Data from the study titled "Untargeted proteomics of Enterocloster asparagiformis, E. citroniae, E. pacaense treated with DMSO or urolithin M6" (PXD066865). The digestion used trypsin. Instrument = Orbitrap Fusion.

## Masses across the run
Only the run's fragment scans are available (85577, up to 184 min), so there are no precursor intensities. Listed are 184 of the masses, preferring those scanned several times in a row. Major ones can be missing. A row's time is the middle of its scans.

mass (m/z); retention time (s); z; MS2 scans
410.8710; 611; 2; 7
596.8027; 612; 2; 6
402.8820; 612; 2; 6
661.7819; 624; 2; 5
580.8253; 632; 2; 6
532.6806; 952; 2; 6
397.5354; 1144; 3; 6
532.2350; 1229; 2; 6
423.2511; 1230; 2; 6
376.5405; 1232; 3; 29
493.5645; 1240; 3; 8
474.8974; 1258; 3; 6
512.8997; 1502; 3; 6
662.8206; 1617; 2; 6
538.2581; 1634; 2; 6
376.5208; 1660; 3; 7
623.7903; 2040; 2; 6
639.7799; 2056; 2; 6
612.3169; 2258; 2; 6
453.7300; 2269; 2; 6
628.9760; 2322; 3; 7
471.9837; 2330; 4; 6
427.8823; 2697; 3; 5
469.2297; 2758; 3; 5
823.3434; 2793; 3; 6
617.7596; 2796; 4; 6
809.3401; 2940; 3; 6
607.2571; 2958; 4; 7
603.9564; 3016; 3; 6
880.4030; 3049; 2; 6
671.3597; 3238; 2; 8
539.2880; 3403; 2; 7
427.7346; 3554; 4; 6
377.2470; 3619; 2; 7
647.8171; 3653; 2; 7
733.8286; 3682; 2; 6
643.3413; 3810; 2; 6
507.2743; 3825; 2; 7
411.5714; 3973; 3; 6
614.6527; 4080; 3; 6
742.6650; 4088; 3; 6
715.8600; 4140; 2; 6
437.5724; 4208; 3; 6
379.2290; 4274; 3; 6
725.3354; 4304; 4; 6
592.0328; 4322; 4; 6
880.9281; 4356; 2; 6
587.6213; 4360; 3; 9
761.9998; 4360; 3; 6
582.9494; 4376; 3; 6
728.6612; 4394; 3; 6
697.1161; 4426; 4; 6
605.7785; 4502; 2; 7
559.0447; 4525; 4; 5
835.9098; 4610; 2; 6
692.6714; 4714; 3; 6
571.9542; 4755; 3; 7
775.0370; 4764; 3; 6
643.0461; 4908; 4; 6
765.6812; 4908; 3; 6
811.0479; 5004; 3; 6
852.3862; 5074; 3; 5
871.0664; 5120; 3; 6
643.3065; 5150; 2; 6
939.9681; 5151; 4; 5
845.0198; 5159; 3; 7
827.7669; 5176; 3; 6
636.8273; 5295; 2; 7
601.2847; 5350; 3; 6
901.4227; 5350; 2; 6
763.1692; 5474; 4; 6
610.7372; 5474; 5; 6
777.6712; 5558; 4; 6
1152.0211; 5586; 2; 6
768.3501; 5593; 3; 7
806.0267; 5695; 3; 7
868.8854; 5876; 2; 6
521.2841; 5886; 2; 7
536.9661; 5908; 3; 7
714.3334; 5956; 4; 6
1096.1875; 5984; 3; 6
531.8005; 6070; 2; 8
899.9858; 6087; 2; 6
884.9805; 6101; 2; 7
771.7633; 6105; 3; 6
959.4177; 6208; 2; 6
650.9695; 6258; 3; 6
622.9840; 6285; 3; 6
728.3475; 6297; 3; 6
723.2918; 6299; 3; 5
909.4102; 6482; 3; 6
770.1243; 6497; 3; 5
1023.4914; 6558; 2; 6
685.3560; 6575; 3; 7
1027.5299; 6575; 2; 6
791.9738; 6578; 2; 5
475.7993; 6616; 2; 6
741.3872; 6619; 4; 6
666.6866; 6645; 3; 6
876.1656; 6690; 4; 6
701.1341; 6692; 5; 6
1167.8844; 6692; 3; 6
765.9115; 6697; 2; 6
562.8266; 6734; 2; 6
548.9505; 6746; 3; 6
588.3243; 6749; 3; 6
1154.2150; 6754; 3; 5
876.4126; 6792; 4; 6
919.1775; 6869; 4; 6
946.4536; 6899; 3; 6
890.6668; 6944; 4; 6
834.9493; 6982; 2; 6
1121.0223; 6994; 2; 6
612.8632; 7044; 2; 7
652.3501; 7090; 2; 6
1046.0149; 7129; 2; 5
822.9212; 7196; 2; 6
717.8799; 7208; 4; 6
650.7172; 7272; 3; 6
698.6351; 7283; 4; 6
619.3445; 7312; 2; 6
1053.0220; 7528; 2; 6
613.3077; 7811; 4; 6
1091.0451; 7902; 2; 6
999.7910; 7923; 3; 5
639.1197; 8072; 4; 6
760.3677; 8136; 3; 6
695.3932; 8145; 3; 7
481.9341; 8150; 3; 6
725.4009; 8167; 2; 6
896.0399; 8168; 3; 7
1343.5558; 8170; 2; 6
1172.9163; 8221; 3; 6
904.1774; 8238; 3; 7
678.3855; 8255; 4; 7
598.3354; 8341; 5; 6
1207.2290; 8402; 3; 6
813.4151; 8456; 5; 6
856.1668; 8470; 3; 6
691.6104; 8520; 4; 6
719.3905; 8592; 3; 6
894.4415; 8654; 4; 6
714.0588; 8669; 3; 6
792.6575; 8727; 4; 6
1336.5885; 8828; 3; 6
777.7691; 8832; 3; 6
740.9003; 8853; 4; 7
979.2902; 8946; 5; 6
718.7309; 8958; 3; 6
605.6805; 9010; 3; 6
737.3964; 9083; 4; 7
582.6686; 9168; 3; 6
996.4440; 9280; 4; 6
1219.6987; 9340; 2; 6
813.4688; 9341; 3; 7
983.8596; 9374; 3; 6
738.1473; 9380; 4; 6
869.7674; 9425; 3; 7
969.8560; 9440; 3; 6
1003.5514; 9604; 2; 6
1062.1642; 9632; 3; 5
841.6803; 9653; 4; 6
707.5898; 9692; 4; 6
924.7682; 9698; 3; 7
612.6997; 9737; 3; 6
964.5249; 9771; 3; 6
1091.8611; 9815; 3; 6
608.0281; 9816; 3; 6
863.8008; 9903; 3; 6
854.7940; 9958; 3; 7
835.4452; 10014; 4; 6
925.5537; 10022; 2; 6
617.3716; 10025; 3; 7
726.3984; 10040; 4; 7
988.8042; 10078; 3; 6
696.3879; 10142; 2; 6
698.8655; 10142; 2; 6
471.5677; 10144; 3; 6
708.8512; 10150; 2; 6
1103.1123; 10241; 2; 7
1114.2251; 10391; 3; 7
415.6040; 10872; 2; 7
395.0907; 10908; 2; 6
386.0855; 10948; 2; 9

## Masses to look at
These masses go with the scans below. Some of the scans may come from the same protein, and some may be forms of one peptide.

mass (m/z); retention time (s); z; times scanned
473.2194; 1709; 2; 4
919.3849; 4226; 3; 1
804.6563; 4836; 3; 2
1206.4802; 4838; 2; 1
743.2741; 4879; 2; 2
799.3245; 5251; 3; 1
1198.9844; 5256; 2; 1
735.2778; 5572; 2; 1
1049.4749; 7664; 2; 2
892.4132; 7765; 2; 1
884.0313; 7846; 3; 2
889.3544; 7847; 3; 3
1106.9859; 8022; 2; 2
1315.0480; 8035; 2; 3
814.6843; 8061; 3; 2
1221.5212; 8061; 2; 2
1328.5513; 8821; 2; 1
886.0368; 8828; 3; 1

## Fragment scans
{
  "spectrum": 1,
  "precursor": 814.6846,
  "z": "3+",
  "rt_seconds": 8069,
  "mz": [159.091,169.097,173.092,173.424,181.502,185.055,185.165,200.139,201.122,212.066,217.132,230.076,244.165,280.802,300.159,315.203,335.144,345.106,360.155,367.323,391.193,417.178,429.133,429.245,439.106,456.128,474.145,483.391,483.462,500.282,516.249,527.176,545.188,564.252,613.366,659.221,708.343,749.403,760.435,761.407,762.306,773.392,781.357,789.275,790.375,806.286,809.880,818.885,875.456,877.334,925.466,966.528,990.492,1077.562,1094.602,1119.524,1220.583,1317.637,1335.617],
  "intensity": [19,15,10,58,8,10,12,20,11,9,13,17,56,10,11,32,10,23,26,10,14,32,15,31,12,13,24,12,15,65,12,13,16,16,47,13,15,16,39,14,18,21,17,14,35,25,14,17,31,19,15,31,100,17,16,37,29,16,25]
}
Proposed peptide: DNDEANFGPFDTEDDFLANAPK
How sure: 99%
Other possibilities: none
Ion assignments:
169.097  int(AP)
212.066  b2-H2O
230.076  b2
244.165  y2
315.203  y3
345.106  b3
360.155  int(PFD)
417.178  int(GPFD)
429.245  y4
456.128  b4-H2O
474.145  b4
500.282  y5
527.176  b5-H2O
545.188  b5
613.366  y6
659.221  b6
760.435  y7
781.357  y14-H2O 2+
789.275  b7-NH3
790.375  y14 2+
806.286  b7
809.880  y15-H2O 2+
818.885  y15 2+
875.456  y8
990.492  y9
1119.524  y10
1220.583  y11
1335.617  y12

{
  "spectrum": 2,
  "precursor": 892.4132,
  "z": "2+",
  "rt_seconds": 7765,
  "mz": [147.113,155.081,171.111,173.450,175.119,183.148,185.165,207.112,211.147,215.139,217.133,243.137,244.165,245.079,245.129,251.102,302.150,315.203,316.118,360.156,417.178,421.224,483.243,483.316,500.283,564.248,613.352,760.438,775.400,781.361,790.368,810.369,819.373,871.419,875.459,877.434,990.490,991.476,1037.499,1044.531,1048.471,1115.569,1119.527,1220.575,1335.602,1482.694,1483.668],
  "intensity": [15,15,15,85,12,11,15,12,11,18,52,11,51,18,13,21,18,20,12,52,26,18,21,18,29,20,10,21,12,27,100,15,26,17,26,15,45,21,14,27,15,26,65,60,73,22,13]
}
Relative to scan 1, this peptide measures about 658.22 Da lighter. Shared peaks include scan 1's y5, y7, y8, y9, y10, y11, y12 and y14 2+.
Proposed peptide: FGPFDTEDDFLANAPK
How sure: 99%
Other possibilities: none
Ion assignments:
147.113  y1
155.081  int(GP)
217.133  int(PF-CO)
244.165  y2
245.079  int(ED)
245.129  int(PF)
302.150  b3
315.203  y3
360.156  int(PFD)
417.178  int(GPFD)
500.283  y5
564.248  b5
760.438  y7
781.361  y14-H2O 2+
790.368  y14 2+
810.369  y15-NH3 2+
875.459  y8
990.490  y9
1119.527  y10
1220.575  y11
1335.602  y12
1482.694  y13

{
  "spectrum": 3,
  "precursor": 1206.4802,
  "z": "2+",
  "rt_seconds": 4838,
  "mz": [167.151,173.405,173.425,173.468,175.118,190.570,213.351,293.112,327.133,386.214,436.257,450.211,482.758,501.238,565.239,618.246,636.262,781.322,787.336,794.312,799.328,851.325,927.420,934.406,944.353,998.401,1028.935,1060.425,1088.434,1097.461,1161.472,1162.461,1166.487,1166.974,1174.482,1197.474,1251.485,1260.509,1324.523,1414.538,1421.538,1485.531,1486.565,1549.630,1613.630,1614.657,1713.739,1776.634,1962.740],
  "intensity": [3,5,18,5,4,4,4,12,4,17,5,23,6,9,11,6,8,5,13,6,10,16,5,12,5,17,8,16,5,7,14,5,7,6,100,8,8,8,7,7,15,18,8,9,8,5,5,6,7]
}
Proposed peptide: YESQQYKC[+58.0055]YYFGGGDDGAM[+15.9949]R
How sure: 90%
Other possibilities: none
Ion assignments:
175.118  y1
293.112  b2
327.133  int(YY)
386.214  y4-CH4SO
450.211  y4
501.238  y5-CH4SO
565.239  y5
618.246  b5-H2O
636.262  b5
781.322  b11 2+
787.336  y9-CH4SO
794.312  y8
799.328  b6
851.325  y9
927.420  b7
944.353  y16-NH3 2+
998.401  y10
1060.425  y18 2+
1088.434  b8
1097.461  y11-CH4SO
1161.472  y11
1174.482  prec-CH4SO 2+
1197.474  prec-H2O 2+
1251.485  b9
1324.523  y12
1414.538  b10
1421.538  y13-CH4SO
1485.531  y13
1549.630  y14-CH4SO
1613.630  y14
1962.740  b16

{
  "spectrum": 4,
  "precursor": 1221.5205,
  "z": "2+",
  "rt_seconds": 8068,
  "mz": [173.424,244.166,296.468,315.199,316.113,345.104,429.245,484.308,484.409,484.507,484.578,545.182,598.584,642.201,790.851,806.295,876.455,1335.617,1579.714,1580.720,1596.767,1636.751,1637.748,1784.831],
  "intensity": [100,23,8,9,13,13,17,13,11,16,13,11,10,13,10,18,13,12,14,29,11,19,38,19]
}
The same neutral mass as scan 1, in a different charge state and at about the same time. The peaks in common include scan 1's b3, b5, b7, y2, y3, y4 and y12.
Proposed peptide: DNDEANFGPFDTEDDFLANAPK
How sure: 90%
Other possibilities: none
Ion assignments:
244.166  y2
315.199  y3
316.113  int(DEA)
345.104  b3
429.245  y4
545.182  b5
642.201  b6-NH3
806.295  b7
1335.617  y12
1579.714  y14
1636.751  y15

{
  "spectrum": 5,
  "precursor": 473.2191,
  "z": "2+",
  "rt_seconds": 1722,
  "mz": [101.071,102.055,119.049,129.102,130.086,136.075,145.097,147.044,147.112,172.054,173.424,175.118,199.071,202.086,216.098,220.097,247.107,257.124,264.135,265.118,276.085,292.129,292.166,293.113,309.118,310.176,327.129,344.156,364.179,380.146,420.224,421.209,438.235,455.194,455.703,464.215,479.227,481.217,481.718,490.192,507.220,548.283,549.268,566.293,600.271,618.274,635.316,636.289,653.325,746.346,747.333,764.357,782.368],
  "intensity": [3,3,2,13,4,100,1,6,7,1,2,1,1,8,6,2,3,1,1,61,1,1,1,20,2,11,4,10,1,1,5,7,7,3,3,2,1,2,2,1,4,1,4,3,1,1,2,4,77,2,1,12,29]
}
Proposed peptide: YESQQYK
How sure: 99%
Other possibilities: none
Ion assignments:
101.071  imm Q
102.055  imm E
129.102  y1-H2O
130.086  y1-NH3
136.075  imm Y
147.112  y1
216.098  int(SQ)
257.124  int(QQ)
264.135  int(QY-CO)
265.118  a2
292.129  int(QY)
292.166  y2-H2O
293.113  b2
310.176  y2
344.156  int(SQQ)
380.146  b3
420.224  y3-H2O
421.209  y3-NH3
438.235  y3
464.215  prec-H2O 2+
490.192  b4-H2O
507.220  int(SQQY)
548.283  y4-H2O
549.268  y4-NH3
566.293  y4
635.316  y5-H2O
653.325  y5
764.357  y6-H2O
782.368  y6

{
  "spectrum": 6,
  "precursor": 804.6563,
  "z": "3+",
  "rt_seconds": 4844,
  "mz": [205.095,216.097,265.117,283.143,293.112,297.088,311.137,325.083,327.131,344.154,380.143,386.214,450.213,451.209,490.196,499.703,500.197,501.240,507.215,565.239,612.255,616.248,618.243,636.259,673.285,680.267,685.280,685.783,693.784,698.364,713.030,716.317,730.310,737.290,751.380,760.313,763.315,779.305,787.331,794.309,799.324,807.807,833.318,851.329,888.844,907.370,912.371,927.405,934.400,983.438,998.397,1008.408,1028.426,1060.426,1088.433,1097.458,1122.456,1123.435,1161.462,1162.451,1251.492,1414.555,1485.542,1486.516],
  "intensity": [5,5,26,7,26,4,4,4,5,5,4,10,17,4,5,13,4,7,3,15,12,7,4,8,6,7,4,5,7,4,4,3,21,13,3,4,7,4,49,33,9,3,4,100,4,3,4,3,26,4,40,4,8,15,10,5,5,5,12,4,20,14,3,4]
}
Same neutral mass as scan 3, at another charge and at about the same time. Shared peaks include that scan's y4, y5, y8, y9, y10, y11, y13 and y18 2+.
Proposed peptide: YESQQYKC[+58.0055]YYFGGGDDGAM[+15.9949]R
How sure: 90%
Other possibilities: none
Ion assignments:
205.095  int(FG)
216.097  int(SQ)
265.117  a2
283.143  int(YF-CO)
293.112  b2
297.088  int(C[+58.0055]Y-CO)
311.137  int(YF)
325.083  int(C[+58.0055]Y)
327.131  int(YY)
344.154  int(SQQ)
380.143  b3
386.214  y4-CH4SO
450.213  y4
490.196  b4-H2O
499.703  y10 2+
501.240  y5-CH4SO
565.239  y5
618.243  b5-H2O
636.259  b5
673.285  y7-CH4SO
680.267  y6
730.310  y8-CH4SO
737.290  y7
787.331  y9-CH4SO
794.309  y8
799.324  b6
833.318  y9-H2O
851.329  y9
888.844  y15 2+
934.400  y10-CH4SO
998.397  y10
1008.408  y17-NH3 2+
1028.426  y18-CH4SO 2+
1060.426  y18 2+
1088.433  b8
1097.458  y11-CH4SO
1161.462  y11
1251.492  b9
1414.555  b10
1485.542  y13

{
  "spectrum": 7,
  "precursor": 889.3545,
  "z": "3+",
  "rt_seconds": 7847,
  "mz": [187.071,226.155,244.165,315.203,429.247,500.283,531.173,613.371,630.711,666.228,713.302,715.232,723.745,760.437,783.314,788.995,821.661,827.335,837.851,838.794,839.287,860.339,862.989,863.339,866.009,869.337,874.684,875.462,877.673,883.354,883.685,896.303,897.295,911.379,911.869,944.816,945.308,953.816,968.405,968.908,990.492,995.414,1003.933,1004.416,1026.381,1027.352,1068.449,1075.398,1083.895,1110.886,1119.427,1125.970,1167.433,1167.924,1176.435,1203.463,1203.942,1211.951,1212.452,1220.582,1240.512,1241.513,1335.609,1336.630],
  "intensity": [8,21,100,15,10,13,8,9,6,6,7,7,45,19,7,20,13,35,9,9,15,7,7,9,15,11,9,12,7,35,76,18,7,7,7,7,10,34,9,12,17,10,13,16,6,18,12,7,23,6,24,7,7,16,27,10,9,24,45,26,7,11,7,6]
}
Against scan 1, the neutral mass is about 224.01 Da heavier. The peaks in common include that scan's y3, y4, y5, y6, y7, y8, y9 and y11.
Proposed peptide: ADDNDEANFGPFDTEDDFLANAPK with a calcium ion in place of two protons (+37.947 Da); the site is not settled
How sure: 90%
Other possibilities: none
Ion assignments:
187.071  b2
226.155  y2-H2O
244.165  y2
315.203  y3
429.247  y4
500.283  y5
531.173  b5
613.371  y6
760.437  y7
788.995  y21 3+
827.335  y22 3+
837.851  y15 2+
875.462  y8
883.354  prec-H2O 3+
883.685  prec-NH3 3+
911.379  y16 2+
968.405  y17 2+
968.908  y17 2+ isotope
990.492  y9
995.414  y18-NH3 2+
1003.933  y18 2+
1068.449  y19 2+
1125.970  y20 2+
1220.582  y11
1240.512  y22 2+

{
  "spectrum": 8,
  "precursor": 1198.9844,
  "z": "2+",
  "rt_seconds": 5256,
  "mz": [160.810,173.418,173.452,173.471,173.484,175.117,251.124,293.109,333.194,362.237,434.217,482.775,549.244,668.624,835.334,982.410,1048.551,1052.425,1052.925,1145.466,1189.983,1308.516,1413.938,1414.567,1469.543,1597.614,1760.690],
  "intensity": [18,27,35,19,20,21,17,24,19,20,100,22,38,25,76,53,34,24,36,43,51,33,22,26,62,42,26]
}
Proposed peptide: YESQQYKC[+58.0055]YYFGGGDDGAMR isolated at M+1
How sure: 90%
Other possibilities: none
Ion assignments:
175.117  y1
293.109  b2
434.217  y4
549.244  y5
835.334  y9
982.410  y10
1052.425  y18 2+
1052.925  y18 2+ isotope
1145.466  y11
1189.983  prec-NH3 2+
1308.516  y12
1414.567  b10
1469.543  y13
1597.614  y14
1760.690  y15

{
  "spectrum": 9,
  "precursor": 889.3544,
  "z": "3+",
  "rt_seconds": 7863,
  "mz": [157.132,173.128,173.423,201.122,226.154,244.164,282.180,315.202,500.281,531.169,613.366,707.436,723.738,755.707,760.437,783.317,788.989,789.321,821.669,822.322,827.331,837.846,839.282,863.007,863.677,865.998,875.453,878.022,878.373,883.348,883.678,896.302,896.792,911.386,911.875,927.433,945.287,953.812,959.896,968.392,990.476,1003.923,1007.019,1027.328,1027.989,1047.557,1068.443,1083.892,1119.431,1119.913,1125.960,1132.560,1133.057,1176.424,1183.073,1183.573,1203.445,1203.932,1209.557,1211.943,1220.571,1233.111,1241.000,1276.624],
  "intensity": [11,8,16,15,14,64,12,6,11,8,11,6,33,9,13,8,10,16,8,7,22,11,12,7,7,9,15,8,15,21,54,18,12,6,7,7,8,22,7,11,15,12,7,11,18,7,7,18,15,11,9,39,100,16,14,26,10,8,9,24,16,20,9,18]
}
The same precursor as scan 7 and at about the same time. The peaks in common include scan 7's y15 2+, y16 2+, y17 2+, y18 2+, y19 2+, y20 2+, y21 3+ and y22 3+.
Proposed peptide: ADDNDEANFGPFDTEDDFLANAPK + a calcium ion in place of two protons (+37.947 Da) (site open)
How sure: 90%
Other possibilities: none
Ion assignments:
226.154  y2-H2O
244.164  y2
315.202  y3
500.281  y5
531.169  b5
613.366  y6
760.437  y7
788.989  y21 3+
789.321  y21 3+ isotope
827.331  y22 3+
837.846  y15 2+
875.453  y8
883.348  prec-H2O 3+
883.678  prec-NH3 3+
911.386  y16 2+
959.896  y17-NH3 2+
968.392  y17 2+
990.476  y9
1003.923  y18 2+
1068.443  y19 2+
1125.960  y20 2+
1220.571  y11

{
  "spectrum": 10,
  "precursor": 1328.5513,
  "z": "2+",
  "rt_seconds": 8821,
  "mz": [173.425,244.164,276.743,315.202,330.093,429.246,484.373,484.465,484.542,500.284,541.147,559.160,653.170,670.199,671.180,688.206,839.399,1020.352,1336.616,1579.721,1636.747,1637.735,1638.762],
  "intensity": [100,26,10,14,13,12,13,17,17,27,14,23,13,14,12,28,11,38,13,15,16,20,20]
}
Proposed peptide: [Formyl]-ADDNDEANFGPFDTEDDFLANAPK
How sure: 40%
Other possibilities: none
Ion assignments:
244.164  y2
315.202  y3
330.093  b3
429.246  y4
500.284  y5
541.147  b5-H2O
559.160  b5
670.199  b6-H2O
671.180  b6-NH3
688.206  b6
1020.352  b9
1579.721  y14
1636.747  y15

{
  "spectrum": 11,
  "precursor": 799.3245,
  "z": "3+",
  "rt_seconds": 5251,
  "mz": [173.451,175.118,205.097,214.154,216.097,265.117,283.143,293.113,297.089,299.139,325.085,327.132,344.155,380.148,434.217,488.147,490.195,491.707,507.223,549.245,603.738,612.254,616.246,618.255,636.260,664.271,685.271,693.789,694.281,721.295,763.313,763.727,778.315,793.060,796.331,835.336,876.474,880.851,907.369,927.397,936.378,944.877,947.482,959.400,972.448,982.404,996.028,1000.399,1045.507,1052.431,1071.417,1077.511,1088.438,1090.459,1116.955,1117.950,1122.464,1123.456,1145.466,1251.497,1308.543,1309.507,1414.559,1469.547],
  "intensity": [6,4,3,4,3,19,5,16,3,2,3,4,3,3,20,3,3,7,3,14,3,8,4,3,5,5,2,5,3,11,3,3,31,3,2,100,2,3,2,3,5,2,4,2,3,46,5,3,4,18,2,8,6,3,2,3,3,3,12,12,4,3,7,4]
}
Against scan 3, the neutral mass is about 15.99 Da lighter. Recurring here: scan 3's b2, b5, b8, b9, b10 and y1. Moved by the same mass: scan 3's y4 to 434.217, y5 to 549.245, y8 to 778.315, y9 to 835.336, y10 to 982.404.
Proposed peptide: YESQQYKC[+58.0055]YYFGGGDDGAMR
How sure: 90%
Other possibilities: none
Ion assignments:
175.118  y1
205.097  int(FG)
216.097  int(SQ)
265.117  a2
293.113  b2
297.089  int(C[+58.0055]Y-CO)
299.139  int(YY-CO)
325.085  int(C[+58.0055]Y)
327.132  int(YY)
344.155  int(SQQ)
380.148  b3
434.217  y4
488.147  int(C[+58.0055]YY)
490.195  b4-H2O
491.707  y10 2+
507.223  int(SQQY)
549.245  y5
616.246  int(YKC[+58.0055]Y)
618.255  b5-H2O
636.260  b5
664.271  y6
721.295  y7
778.315  y8
835.336  y9
880.851  y15 2+
936.378  y16-NH3 2+
944.877  y16 2+
982.404  y10
1000.399  y17-NH3 2+
1052.431  y18 2+
1071.417  b8-NH3
1088.438  b8
1116.955  y19 2+
1145.466  y11
1251.497  b9
1308.543  y12
1414.559  b10
1469.547  y13

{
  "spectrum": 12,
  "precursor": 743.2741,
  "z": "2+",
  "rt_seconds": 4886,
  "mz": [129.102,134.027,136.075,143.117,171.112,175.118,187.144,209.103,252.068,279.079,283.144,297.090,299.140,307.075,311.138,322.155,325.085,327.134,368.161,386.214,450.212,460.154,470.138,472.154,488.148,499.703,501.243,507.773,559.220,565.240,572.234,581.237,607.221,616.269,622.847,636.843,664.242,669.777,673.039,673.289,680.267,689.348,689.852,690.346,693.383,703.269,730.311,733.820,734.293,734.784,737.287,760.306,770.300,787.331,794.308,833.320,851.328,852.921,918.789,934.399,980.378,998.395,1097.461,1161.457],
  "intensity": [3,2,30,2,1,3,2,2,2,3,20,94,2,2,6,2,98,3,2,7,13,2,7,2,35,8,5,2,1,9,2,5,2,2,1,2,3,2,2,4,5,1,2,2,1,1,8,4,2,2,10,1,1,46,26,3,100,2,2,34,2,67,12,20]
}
Compared with scan 3, the neutral mass is about 926.41 Da lighter. Recurring here: scan 3's y1, y4, y5, y8, y9, y10 and y11.
Proposed peptide: C[+58.0055]YYFGGGDDGAM[+15.9949]R
How sure: 90%
Other possibilities: none
Ion assignments:
134.027  a1
136.075  imm Y
175.118  y1
283.144  int(YF-CO)
297.090  a2
299.140  int(YY-CO)
307.075  b2-H2O
311.138  int(YF)
322.155  y2
325.085  b2
327.134  int(YY)
368.161  int(YFG)
386.214  y4-CH4SO
450.212  y4
460.154  a3
470.138  b3-H2O
488.148  b3
499.703  y10 2+
501.243  y5-CH4SO
565.240  y5
572.234  y11-H2O 2+
581.237  y11 2+
616.269  y6-CH4SO
673.289  y7-CH4SO
680.267  y6
730.311  y8-CH4SO
737.287  y7
787.331  y9-CH4SO
794.308  y8
833.320  y9-H2O
851.328  y9
934.399  y10-CH4SO
980.378  y10-H2O
998.395  y10
1097.461  y11-CH4SO
1161.457  y11

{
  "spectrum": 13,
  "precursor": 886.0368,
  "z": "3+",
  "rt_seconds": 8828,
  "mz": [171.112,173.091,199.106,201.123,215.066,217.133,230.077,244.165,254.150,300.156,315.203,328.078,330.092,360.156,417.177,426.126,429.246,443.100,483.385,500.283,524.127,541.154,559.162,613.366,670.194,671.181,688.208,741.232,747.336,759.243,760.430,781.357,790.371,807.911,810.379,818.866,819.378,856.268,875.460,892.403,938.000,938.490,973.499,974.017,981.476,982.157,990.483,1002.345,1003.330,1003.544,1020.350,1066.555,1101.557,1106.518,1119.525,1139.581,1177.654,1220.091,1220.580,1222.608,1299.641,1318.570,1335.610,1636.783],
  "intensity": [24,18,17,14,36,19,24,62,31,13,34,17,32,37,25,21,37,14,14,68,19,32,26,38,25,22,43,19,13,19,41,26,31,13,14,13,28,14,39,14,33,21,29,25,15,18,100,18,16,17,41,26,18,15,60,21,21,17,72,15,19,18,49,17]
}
Compared with scan 9, the neutral mass is about 9.95 Da lighter. The peaks in common include that scan's y2, y3, y5, y6, y7, y8, y9 and y11.
Proposed peptide: [Formyl]-ADDNDEANFGPFDTEDDFLANAPK
How sure: 55%
Other possibilities: none
Ion assignments:
215.066  b2
230.077  int(DN)
244.165  y2
315.203  y3
330.092  b3
360.156  int(PFD)
417.177  int(GPFD)
426.126  b4-H2O
429.246  y4
500.283  y5
541.154  b5-H2O
559.162  b5
613.366  y6
670.194  b6-H2O
671.181  b6-NH3
688.208  b6
741.232  b7-H2O
759.243  b7
760.430  y7
781.357  y14-H2O 2+
790.371  y14 2+
818.866  y15 2+
856.268  b8-NH3
875.460  y8
892.403  y16 2+
990.483  y9
1002.345  b9-H2O
1003.330  b9-NH3
1020.350  b9
1119.525  y10
1220.580  y11
1318.570  y12-NH3
1335.610  y12

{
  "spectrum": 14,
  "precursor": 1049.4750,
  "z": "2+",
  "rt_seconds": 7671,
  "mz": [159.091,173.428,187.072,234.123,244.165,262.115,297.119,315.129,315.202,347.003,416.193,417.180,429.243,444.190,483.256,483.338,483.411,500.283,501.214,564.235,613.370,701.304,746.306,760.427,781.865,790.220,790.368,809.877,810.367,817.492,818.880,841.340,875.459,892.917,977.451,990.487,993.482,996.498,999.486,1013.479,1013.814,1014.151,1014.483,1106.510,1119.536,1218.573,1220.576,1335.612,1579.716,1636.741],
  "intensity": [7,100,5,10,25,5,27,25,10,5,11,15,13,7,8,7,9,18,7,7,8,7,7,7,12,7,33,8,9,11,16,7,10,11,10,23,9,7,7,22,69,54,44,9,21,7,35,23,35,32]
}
Against scan 2, this peptide measures about 314.12 Da heavier. Shared peaks include scan 2's y5, y7, y8, y9, y10, y11, y12 and y14 2+.
Proposed peptide: EANFGPFDTEDDFLANAPK
How sure: 99%
Other possibilities: none
Ion assignments:
244.165  y2
297.119  b3-H2O
315.129  b3
315.202  y3
416.193  int(NFGP)
429.243  y4
444.190  b4-H2O
483.256  y5-NH3
500.283  y5
501.214  b5-H2O
613.370  y6
746.306  b7-NH3
760.427  y7
781.865  y14-NH3 2+
790.368  y14 2+
809.877  y15-H2O 2+
810.367  y15-NH3 2+
818.880  y15 2+
875.459  y8
990.487  y9
1119.536  y10
1220.576  y11
1335.612  y12
1579.716  y14
1636.741  y15

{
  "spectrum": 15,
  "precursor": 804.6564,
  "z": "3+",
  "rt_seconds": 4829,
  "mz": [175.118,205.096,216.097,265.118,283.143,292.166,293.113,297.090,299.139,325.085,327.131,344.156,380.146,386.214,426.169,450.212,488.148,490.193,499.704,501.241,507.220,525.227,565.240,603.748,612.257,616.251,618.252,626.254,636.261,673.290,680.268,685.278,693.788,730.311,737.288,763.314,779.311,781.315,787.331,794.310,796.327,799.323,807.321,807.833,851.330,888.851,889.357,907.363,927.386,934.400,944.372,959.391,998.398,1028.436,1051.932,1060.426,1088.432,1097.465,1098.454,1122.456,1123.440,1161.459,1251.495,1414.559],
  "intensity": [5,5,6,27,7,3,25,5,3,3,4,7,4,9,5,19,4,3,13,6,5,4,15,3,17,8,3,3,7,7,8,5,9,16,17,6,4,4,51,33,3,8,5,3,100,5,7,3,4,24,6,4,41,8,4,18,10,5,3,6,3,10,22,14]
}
Same precursor as scan 6 and at about the same time. The peaks in common include that scan's y7, y8, y9, y10, y10 2+, y11, y15 2+ and y18 2+.
Proposed peptide: YESQQYKC[+58.0055]YYFGGGDDGAM[+15.9949]R
How sure: 90%
Other possibilities: none
Ion assignments:
175.118  y1
205.096  int(FG)
216.097  int(SQ)
265.118  a2
292.166  int(YK)
293.113  b2
297.090  int(C[+58.0055]Y-CO)
299.139  int(YY-CO)
325.085  int(C[+58.0055]Y)
327.131  int(YY)
344.156  int(SQQ)
380.146  b3
386.214  y4-CH4SO
426.169  y9 2+
450.212  y4
488.148  int(C[+58.0055]YY)
490.193  b4-H2O
499.704  y10 2+
501.241  y5-CH4SO
507.220  int(SQQY)
565.240  y5
618.252  b5-H2O
626.254  b9 2+
636.261  b5
673.290  y7-CH4SO
680.268  y6
730.311  y8-CH4SO
737.288  y7
781.315  b11 2+
787.331  y9-CH4SO
794.310  y8
799.323  b6
807.321  y14 2+
851.330  y9
888.851  y15 2+
889.357  y15 2+ isotope
934.400  y10-CH4SO
944.372  y16-NH3 2+
998.398  y10
1060.426  y18 2+
1088.432  b8
1097.465  y11-CH4SO
1161.459  y11
1251.495  b9
1414.559  b10

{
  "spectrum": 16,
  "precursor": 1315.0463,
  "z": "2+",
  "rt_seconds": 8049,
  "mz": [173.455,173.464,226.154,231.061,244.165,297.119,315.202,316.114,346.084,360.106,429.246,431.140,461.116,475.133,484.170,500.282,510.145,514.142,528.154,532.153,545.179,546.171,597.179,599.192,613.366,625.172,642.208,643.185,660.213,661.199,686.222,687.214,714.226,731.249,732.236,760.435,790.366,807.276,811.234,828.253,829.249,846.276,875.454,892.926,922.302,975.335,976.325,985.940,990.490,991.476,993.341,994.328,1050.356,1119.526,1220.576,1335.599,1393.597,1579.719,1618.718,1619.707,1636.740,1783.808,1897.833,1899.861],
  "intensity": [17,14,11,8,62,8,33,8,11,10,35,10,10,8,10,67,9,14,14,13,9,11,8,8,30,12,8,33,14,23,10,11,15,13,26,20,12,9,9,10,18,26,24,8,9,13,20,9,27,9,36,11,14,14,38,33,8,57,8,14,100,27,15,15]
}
Compared with scan 9, the neutral mass is about 36.96 Da lighter. Recurring here: that scan's y2, y3, y5, y6, y7, y8, y9 and y11.
Proposed peptide: ADDN[Deamidated]DEANFGPFDTEDDFLANAPK
How sure: 95%
Other possibilities: none
Ion assignments:
226.154  y2-H2O
231.061  int(DD)
244.165  y2
315.202  y3
316.114  int(DEA)
429.246  y4
431.140  int(N[Deamidated]DEA)
461.116  int(DDN[Deamidated]D)
475.133  int(DN[Deamidated]DE)
500.282  y5
514.142  b5-H2O
532.153  b5
613.366  y6
643.185  b6-H2O
661.199  b6
714.226  b7-H2O
732.236  b7
760.435  y7
790.366  y14 2+
828.253  b8-H2O
829.249  b8-NH3
846.276  b8
875.454  y8
975.335  b9-H2O
976.325  b9-NH3
990.490  y9
993.341  b9
1050.356  b10
1119.526  y10
1220.576  y11
1335.599  y12
1579.719  y14
1618.718  y15-H2O
1619.707  y15-NH3
1636.740  y15
1783.808  y16
1897.833  y17

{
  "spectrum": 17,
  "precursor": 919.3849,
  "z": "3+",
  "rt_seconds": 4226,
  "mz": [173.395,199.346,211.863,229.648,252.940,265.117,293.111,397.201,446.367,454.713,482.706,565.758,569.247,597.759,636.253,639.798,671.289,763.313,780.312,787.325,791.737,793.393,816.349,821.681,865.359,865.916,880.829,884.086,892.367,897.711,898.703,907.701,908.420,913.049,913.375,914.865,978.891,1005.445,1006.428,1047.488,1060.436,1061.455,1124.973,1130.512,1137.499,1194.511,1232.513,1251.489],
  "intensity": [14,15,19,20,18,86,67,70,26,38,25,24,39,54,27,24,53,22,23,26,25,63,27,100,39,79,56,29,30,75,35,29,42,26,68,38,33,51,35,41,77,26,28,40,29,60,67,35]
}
Proposed peptide: YESQQYKC[+58.0055]YYFGGGDDGAM[+15.9949]RTNK isolated at M+1
How sure: 90%
Other possibilities: none
Ion assignments:
265.117  a2
293.111  b2
397.201  y7 2+
454.713  y8 2+
565.758  y12-CH4SO 2+
569.247  y11 2+
597.759  y12 2+
636.253  b5
671.289  y13 2+
793.393  y7
821.681  y21 3+
897.711  prec-CH4SO 3+
908.420  y8
913.049  prec-H2O 3+
913.375  prec-NH3 3+
914.865  y16 2+
1005.445  y9-H2O
1006.428  y9-NH3
1060.436  y18 2+
1130.512  y12-CH4SO
1137.499  y11
1194.511  y12
1251.489  b9

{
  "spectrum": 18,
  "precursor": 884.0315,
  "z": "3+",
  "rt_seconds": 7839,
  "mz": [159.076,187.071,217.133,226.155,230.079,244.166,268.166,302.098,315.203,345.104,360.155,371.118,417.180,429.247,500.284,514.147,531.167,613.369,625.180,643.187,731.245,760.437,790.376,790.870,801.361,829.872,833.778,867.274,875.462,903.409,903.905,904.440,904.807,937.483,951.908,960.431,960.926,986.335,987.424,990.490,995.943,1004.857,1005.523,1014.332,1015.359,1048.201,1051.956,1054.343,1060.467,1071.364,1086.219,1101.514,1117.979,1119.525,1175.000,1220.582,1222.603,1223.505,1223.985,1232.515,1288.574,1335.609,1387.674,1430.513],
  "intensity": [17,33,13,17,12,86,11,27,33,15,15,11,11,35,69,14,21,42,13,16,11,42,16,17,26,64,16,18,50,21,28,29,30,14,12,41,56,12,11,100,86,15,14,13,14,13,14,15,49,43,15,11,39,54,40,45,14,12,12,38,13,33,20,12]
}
Proposed peptide: none found

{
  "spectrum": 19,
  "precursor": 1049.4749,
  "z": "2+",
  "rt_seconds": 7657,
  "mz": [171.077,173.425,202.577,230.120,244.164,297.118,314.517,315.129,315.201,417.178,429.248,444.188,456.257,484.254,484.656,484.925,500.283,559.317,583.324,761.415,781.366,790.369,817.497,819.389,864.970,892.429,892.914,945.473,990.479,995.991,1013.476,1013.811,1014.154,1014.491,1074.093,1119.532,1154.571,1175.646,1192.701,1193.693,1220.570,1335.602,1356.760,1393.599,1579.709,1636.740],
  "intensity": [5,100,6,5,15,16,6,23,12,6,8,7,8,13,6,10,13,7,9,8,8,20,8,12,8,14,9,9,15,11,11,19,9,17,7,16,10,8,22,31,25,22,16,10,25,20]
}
Same precursor as scan 14 and at about the same time. Shared peaks include that scan's y5, y9, y10, y11, y12, y14, y14 2+ and y15.
Proposed peptide: EANFGPFDTEDDFLANAPK
How sure: 99%
Other possibilities: none
Ion assignments:
244.164  y2
297.118  b3-H2O
315.129  b3
315.201  y3
417.178  int(GPFD)
429.248  y4
444.188  b4-H2O
500.283  y5
781.366  y14-H2O 2+
790.369  y14 2+
892.429  y16 2+
990.479  y9
1119.532  y10
1220.570  y11
1335.602  y12
1579.709  y14
1636.740  y15

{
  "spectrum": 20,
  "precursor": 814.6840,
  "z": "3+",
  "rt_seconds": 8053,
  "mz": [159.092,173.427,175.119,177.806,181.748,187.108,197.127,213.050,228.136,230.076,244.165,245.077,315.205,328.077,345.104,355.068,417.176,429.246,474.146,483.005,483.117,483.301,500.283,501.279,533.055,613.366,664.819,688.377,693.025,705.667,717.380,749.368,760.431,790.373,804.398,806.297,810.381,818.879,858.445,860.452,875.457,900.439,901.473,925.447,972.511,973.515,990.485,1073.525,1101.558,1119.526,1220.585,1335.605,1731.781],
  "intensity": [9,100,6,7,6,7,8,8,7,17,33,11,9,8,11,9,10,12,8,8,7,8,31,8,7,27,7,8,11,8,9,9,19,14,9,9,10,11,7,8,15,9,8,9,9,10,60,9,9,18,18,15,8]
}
Same precursor as scan 1 and at about the same time. Recurring here: scan 1's y7, y8, y9, y10, y11, y12, y14 2+ and y15 2+.
Proposed peptide: DNDEANFGPFDTEDDFLANAPK
How sure: 99%
Other possibilities: none
Ion assignments:
213.050  b2-NH3
230.076  b2
244.165  y2
245.077  int(DE)
315.205  y3
328.077  b3-NH3
345.104  b3
417.176  int(GPFD)
429.246  y4
474.146  b4
500.283  y5
613.366  y6
760.431  y7
790.373  y14 2+
806.297  b7
818.879  y15 2+
858.445  y8-NH3
875.457  y8
990.485  y9
1119.526  y10
1220.585  y11
1335.605  y12

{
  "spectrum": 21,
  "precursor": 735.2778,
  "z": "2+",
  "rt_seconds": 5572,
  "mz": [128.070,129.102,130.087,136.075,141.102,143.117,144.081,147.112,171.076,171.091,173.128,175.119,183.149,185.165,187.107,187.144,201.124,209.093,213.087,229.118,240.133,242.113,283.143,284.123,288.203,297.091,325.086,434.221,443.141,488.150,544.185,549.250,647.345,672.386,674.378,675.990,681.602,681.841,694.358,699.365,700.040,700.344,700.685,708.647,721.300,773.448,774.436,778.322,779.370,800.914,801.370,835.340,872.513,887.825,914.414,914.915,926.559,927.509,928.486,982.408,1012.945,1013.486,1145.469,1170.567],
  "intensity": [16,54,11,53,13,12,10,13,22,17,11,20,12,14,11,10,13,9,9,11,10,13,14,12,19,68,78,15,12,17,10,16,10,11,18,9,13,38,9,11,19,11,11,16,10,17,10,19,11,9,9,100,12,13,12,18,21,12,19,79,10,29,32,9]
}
Against scan 12, this peptide measures about 15.99 Da lighter. Shared peaks include that scan's b2, b3 and y1. Moved by the same mass: that scan's y4 to 434.221, y5 to 549.250, y7 to 721.300, y8 to 778.322, y9 to 835.340.
Proposed peptide: C[+58.0055]YYFGGGDDGAMR
How sure: 90%
Other possibilities: none
Ion assignments:
136.075  imm Y
175.119  y1
297.091  a2
325.086  b2
434.221  y4
488.150  b3
549.250  y5
721.300  y7
778.322  y8
835.340  y9
982.408  y10
1145.469  y11

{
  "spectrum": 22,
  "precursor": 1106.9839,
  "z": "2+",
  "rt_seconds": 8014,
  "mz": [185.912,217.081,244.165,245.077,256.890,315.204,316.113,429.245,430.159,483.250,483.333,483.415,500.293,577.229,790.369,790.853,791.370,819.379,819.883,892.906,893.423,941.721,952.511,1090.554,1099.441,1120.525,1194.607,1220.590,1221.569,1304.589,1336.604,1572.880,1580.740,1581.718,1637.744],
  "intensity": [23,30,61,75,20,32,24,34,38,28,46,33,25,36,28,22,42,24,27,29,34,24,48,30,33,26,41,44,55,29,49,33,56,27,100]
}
Against scan 14, the neutral mass is about 115.02 Da heavier. Recurring here: that scan's y2, y3, y4, y11 and y14 2+.
Proposed peptide: DEANFGPFDTEDDFLANAPK
How sure: 90%
Other possibilities: none
Ion assignments:
217.081  a2
244.165  y2
245.077  b2
315.204  y3
316.113  b3
429.245  y4
430.159  b4
483.250  y5-NH3
577.229  b5
790.369  y14 2+
1220.590  y11

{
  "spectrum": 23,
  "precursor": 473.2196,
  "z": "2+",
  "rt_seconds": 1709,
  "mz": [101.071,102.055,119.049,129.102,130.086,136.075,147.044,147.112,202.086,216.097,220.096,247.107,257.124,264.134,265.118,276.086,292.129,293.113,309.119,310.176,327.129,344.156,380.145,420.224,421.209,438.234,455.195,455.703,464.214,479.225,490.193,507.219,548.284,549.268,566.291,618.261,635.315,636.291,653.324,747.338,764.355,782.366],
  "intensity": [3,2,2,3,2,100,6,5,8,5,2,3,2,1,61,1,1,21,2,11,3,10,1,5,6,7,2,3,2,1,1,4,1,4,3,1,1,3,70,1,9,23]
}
The same precursor as scan 5 and at about the same time. Shared peaks include that scan's b2, b3, y1, y2, y3, y4, y5 and y6.
Proposed peptide: YESQQYK
How sure: 99%
Other possibilities: none
Ion assignments:
101.071  imm Q
102.055  imm E
129.102  y1-H2O
130.086  y1-NH3
136.075  imm Y
147.112  y1
216.097  int(SQ)
257.124  int(QQ)
264.134  int(QY-CO)
265.118  a2
292.129  int(QY)
293.113  b2
310.176  y2
344.156  int(SQQ)
380.145  b3
420.224  y3-H2O
421.209  y3-NH3
438.234  y3
464.214  prec-H2O 2+
490.193  b4-H2O
507.219  int(SQQY)
548.284  y4-H2O
549.268  y4-NH3
566.291  y4
635.315  y5-H2O
636.291  y5-NH3
653.324  y5
764.355  y6-H2O
782.366  y6

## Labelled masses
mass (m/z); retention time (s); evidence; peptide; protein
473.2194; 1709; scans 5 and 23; YESQQYK; Glucan-binding YG repeat protein (A0ABV2FXG7)
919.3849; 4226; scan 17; YESQQYKC[+58.0055]YYFGGGDDGAM[+15.9949]RTNK isolated at M+1; Glucan-binding YG repeat protein (A0ABV2FXG7)
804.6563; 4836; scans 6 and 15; YESQQYKC[+58.0055]YYFGGGDDGAM[+15.9949]R; Glucan-binding YG repeat protein (A0ABV2FXG7)
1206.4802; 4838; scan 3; YESQQYKC[+58.0055]YYFGGGDDGAM[+15.9949]R; Glucan-binding YG repeat protein (A0ABV2FXG7)
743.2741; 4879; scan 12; C[+58.0055]YYFGGGDDGAM[+15.9949]R; Glucan-binding YG repeat protein (A0ABV2FXG7)
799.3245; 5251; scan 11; YESQQYKC[+58.0055]YYFGGGDDGAMR; Glucan-binding YG repeat protein (A0ABV2FXG7)
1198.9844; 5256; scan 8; YESQQYKC[+58.0055]YYFGGGDDGAMR isolated at M+1; Glucan-binding YG repeat protein (A0ABV2FXG7)
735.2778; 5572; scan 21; C[+58.0055]YYFGGGDDGAMR; Glucan-binding YG repeat protein (A0ABV2FXG7)
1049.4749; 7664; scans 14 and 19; EANFGPFDTEDDFLANAPK; Glucan-binding YG repeat protein (A0ABV2FXG7)
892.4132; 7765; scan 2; FGPFDTEDDFLANAPK; Glucan-binding YG repeat protein (A0ABV2FXG7)
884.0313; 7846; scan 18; not assigned; -
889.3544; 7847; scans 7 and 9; ADDNDEANFGPFDTEDDFLANAPK + a calcium ion in place of two protons (+37.947 Da) (site open); Glucan-binding YG repeat protein (A0ABV2FXG7)
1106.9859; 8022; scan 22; DEANFGPFDTEDDFLANAPK; Glucan-binding YG repeat protein (A0ABV2FXG7)
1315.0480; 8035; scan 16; ADDN[Deamidated]DEANFGPFDTEDDFLANAPK; Glucan-binding YG repeat protein (A0ABV2FXG7)
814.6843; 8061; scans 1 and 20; DNDEANFGPFDTEDDFLANAPK; Glucan-binding YG repeat protein (A0ABV2FXG7)
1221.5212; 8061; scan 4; DNDEANFGPFDTEDDFLANAPK; Glucan-binding YG repeat protein (A0ABV2FXG7)
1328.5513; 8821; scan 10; [Formyl]-ADDNDEANFGPFDTEDDFLANAPK (only a guess); Glucan-binding YG repeat protein (A0ABV2FXG7), if the peptide is right
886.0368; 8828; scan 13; [Formyl]-ADDNDEANFGPFDTEDDFLANAPK (uncertain); Glucan-binding YG repeat protein (A0ABV2FXG7), if the peptide is right

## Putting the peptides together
- Scans 1, 2, 3, 4, 5, 6, 7, 8, 9, 11, 12, 14, 15, 16, 17, 19, 20, 21, 22 and 23: 9 peptides of Glucan-binding YG repeat protein (ABID13_002364, A0ABV2FXG7, Enterocloster citroniae). These scans cover residues 378-424 of its 583 residues. Scans 10 and 13 may belong here too.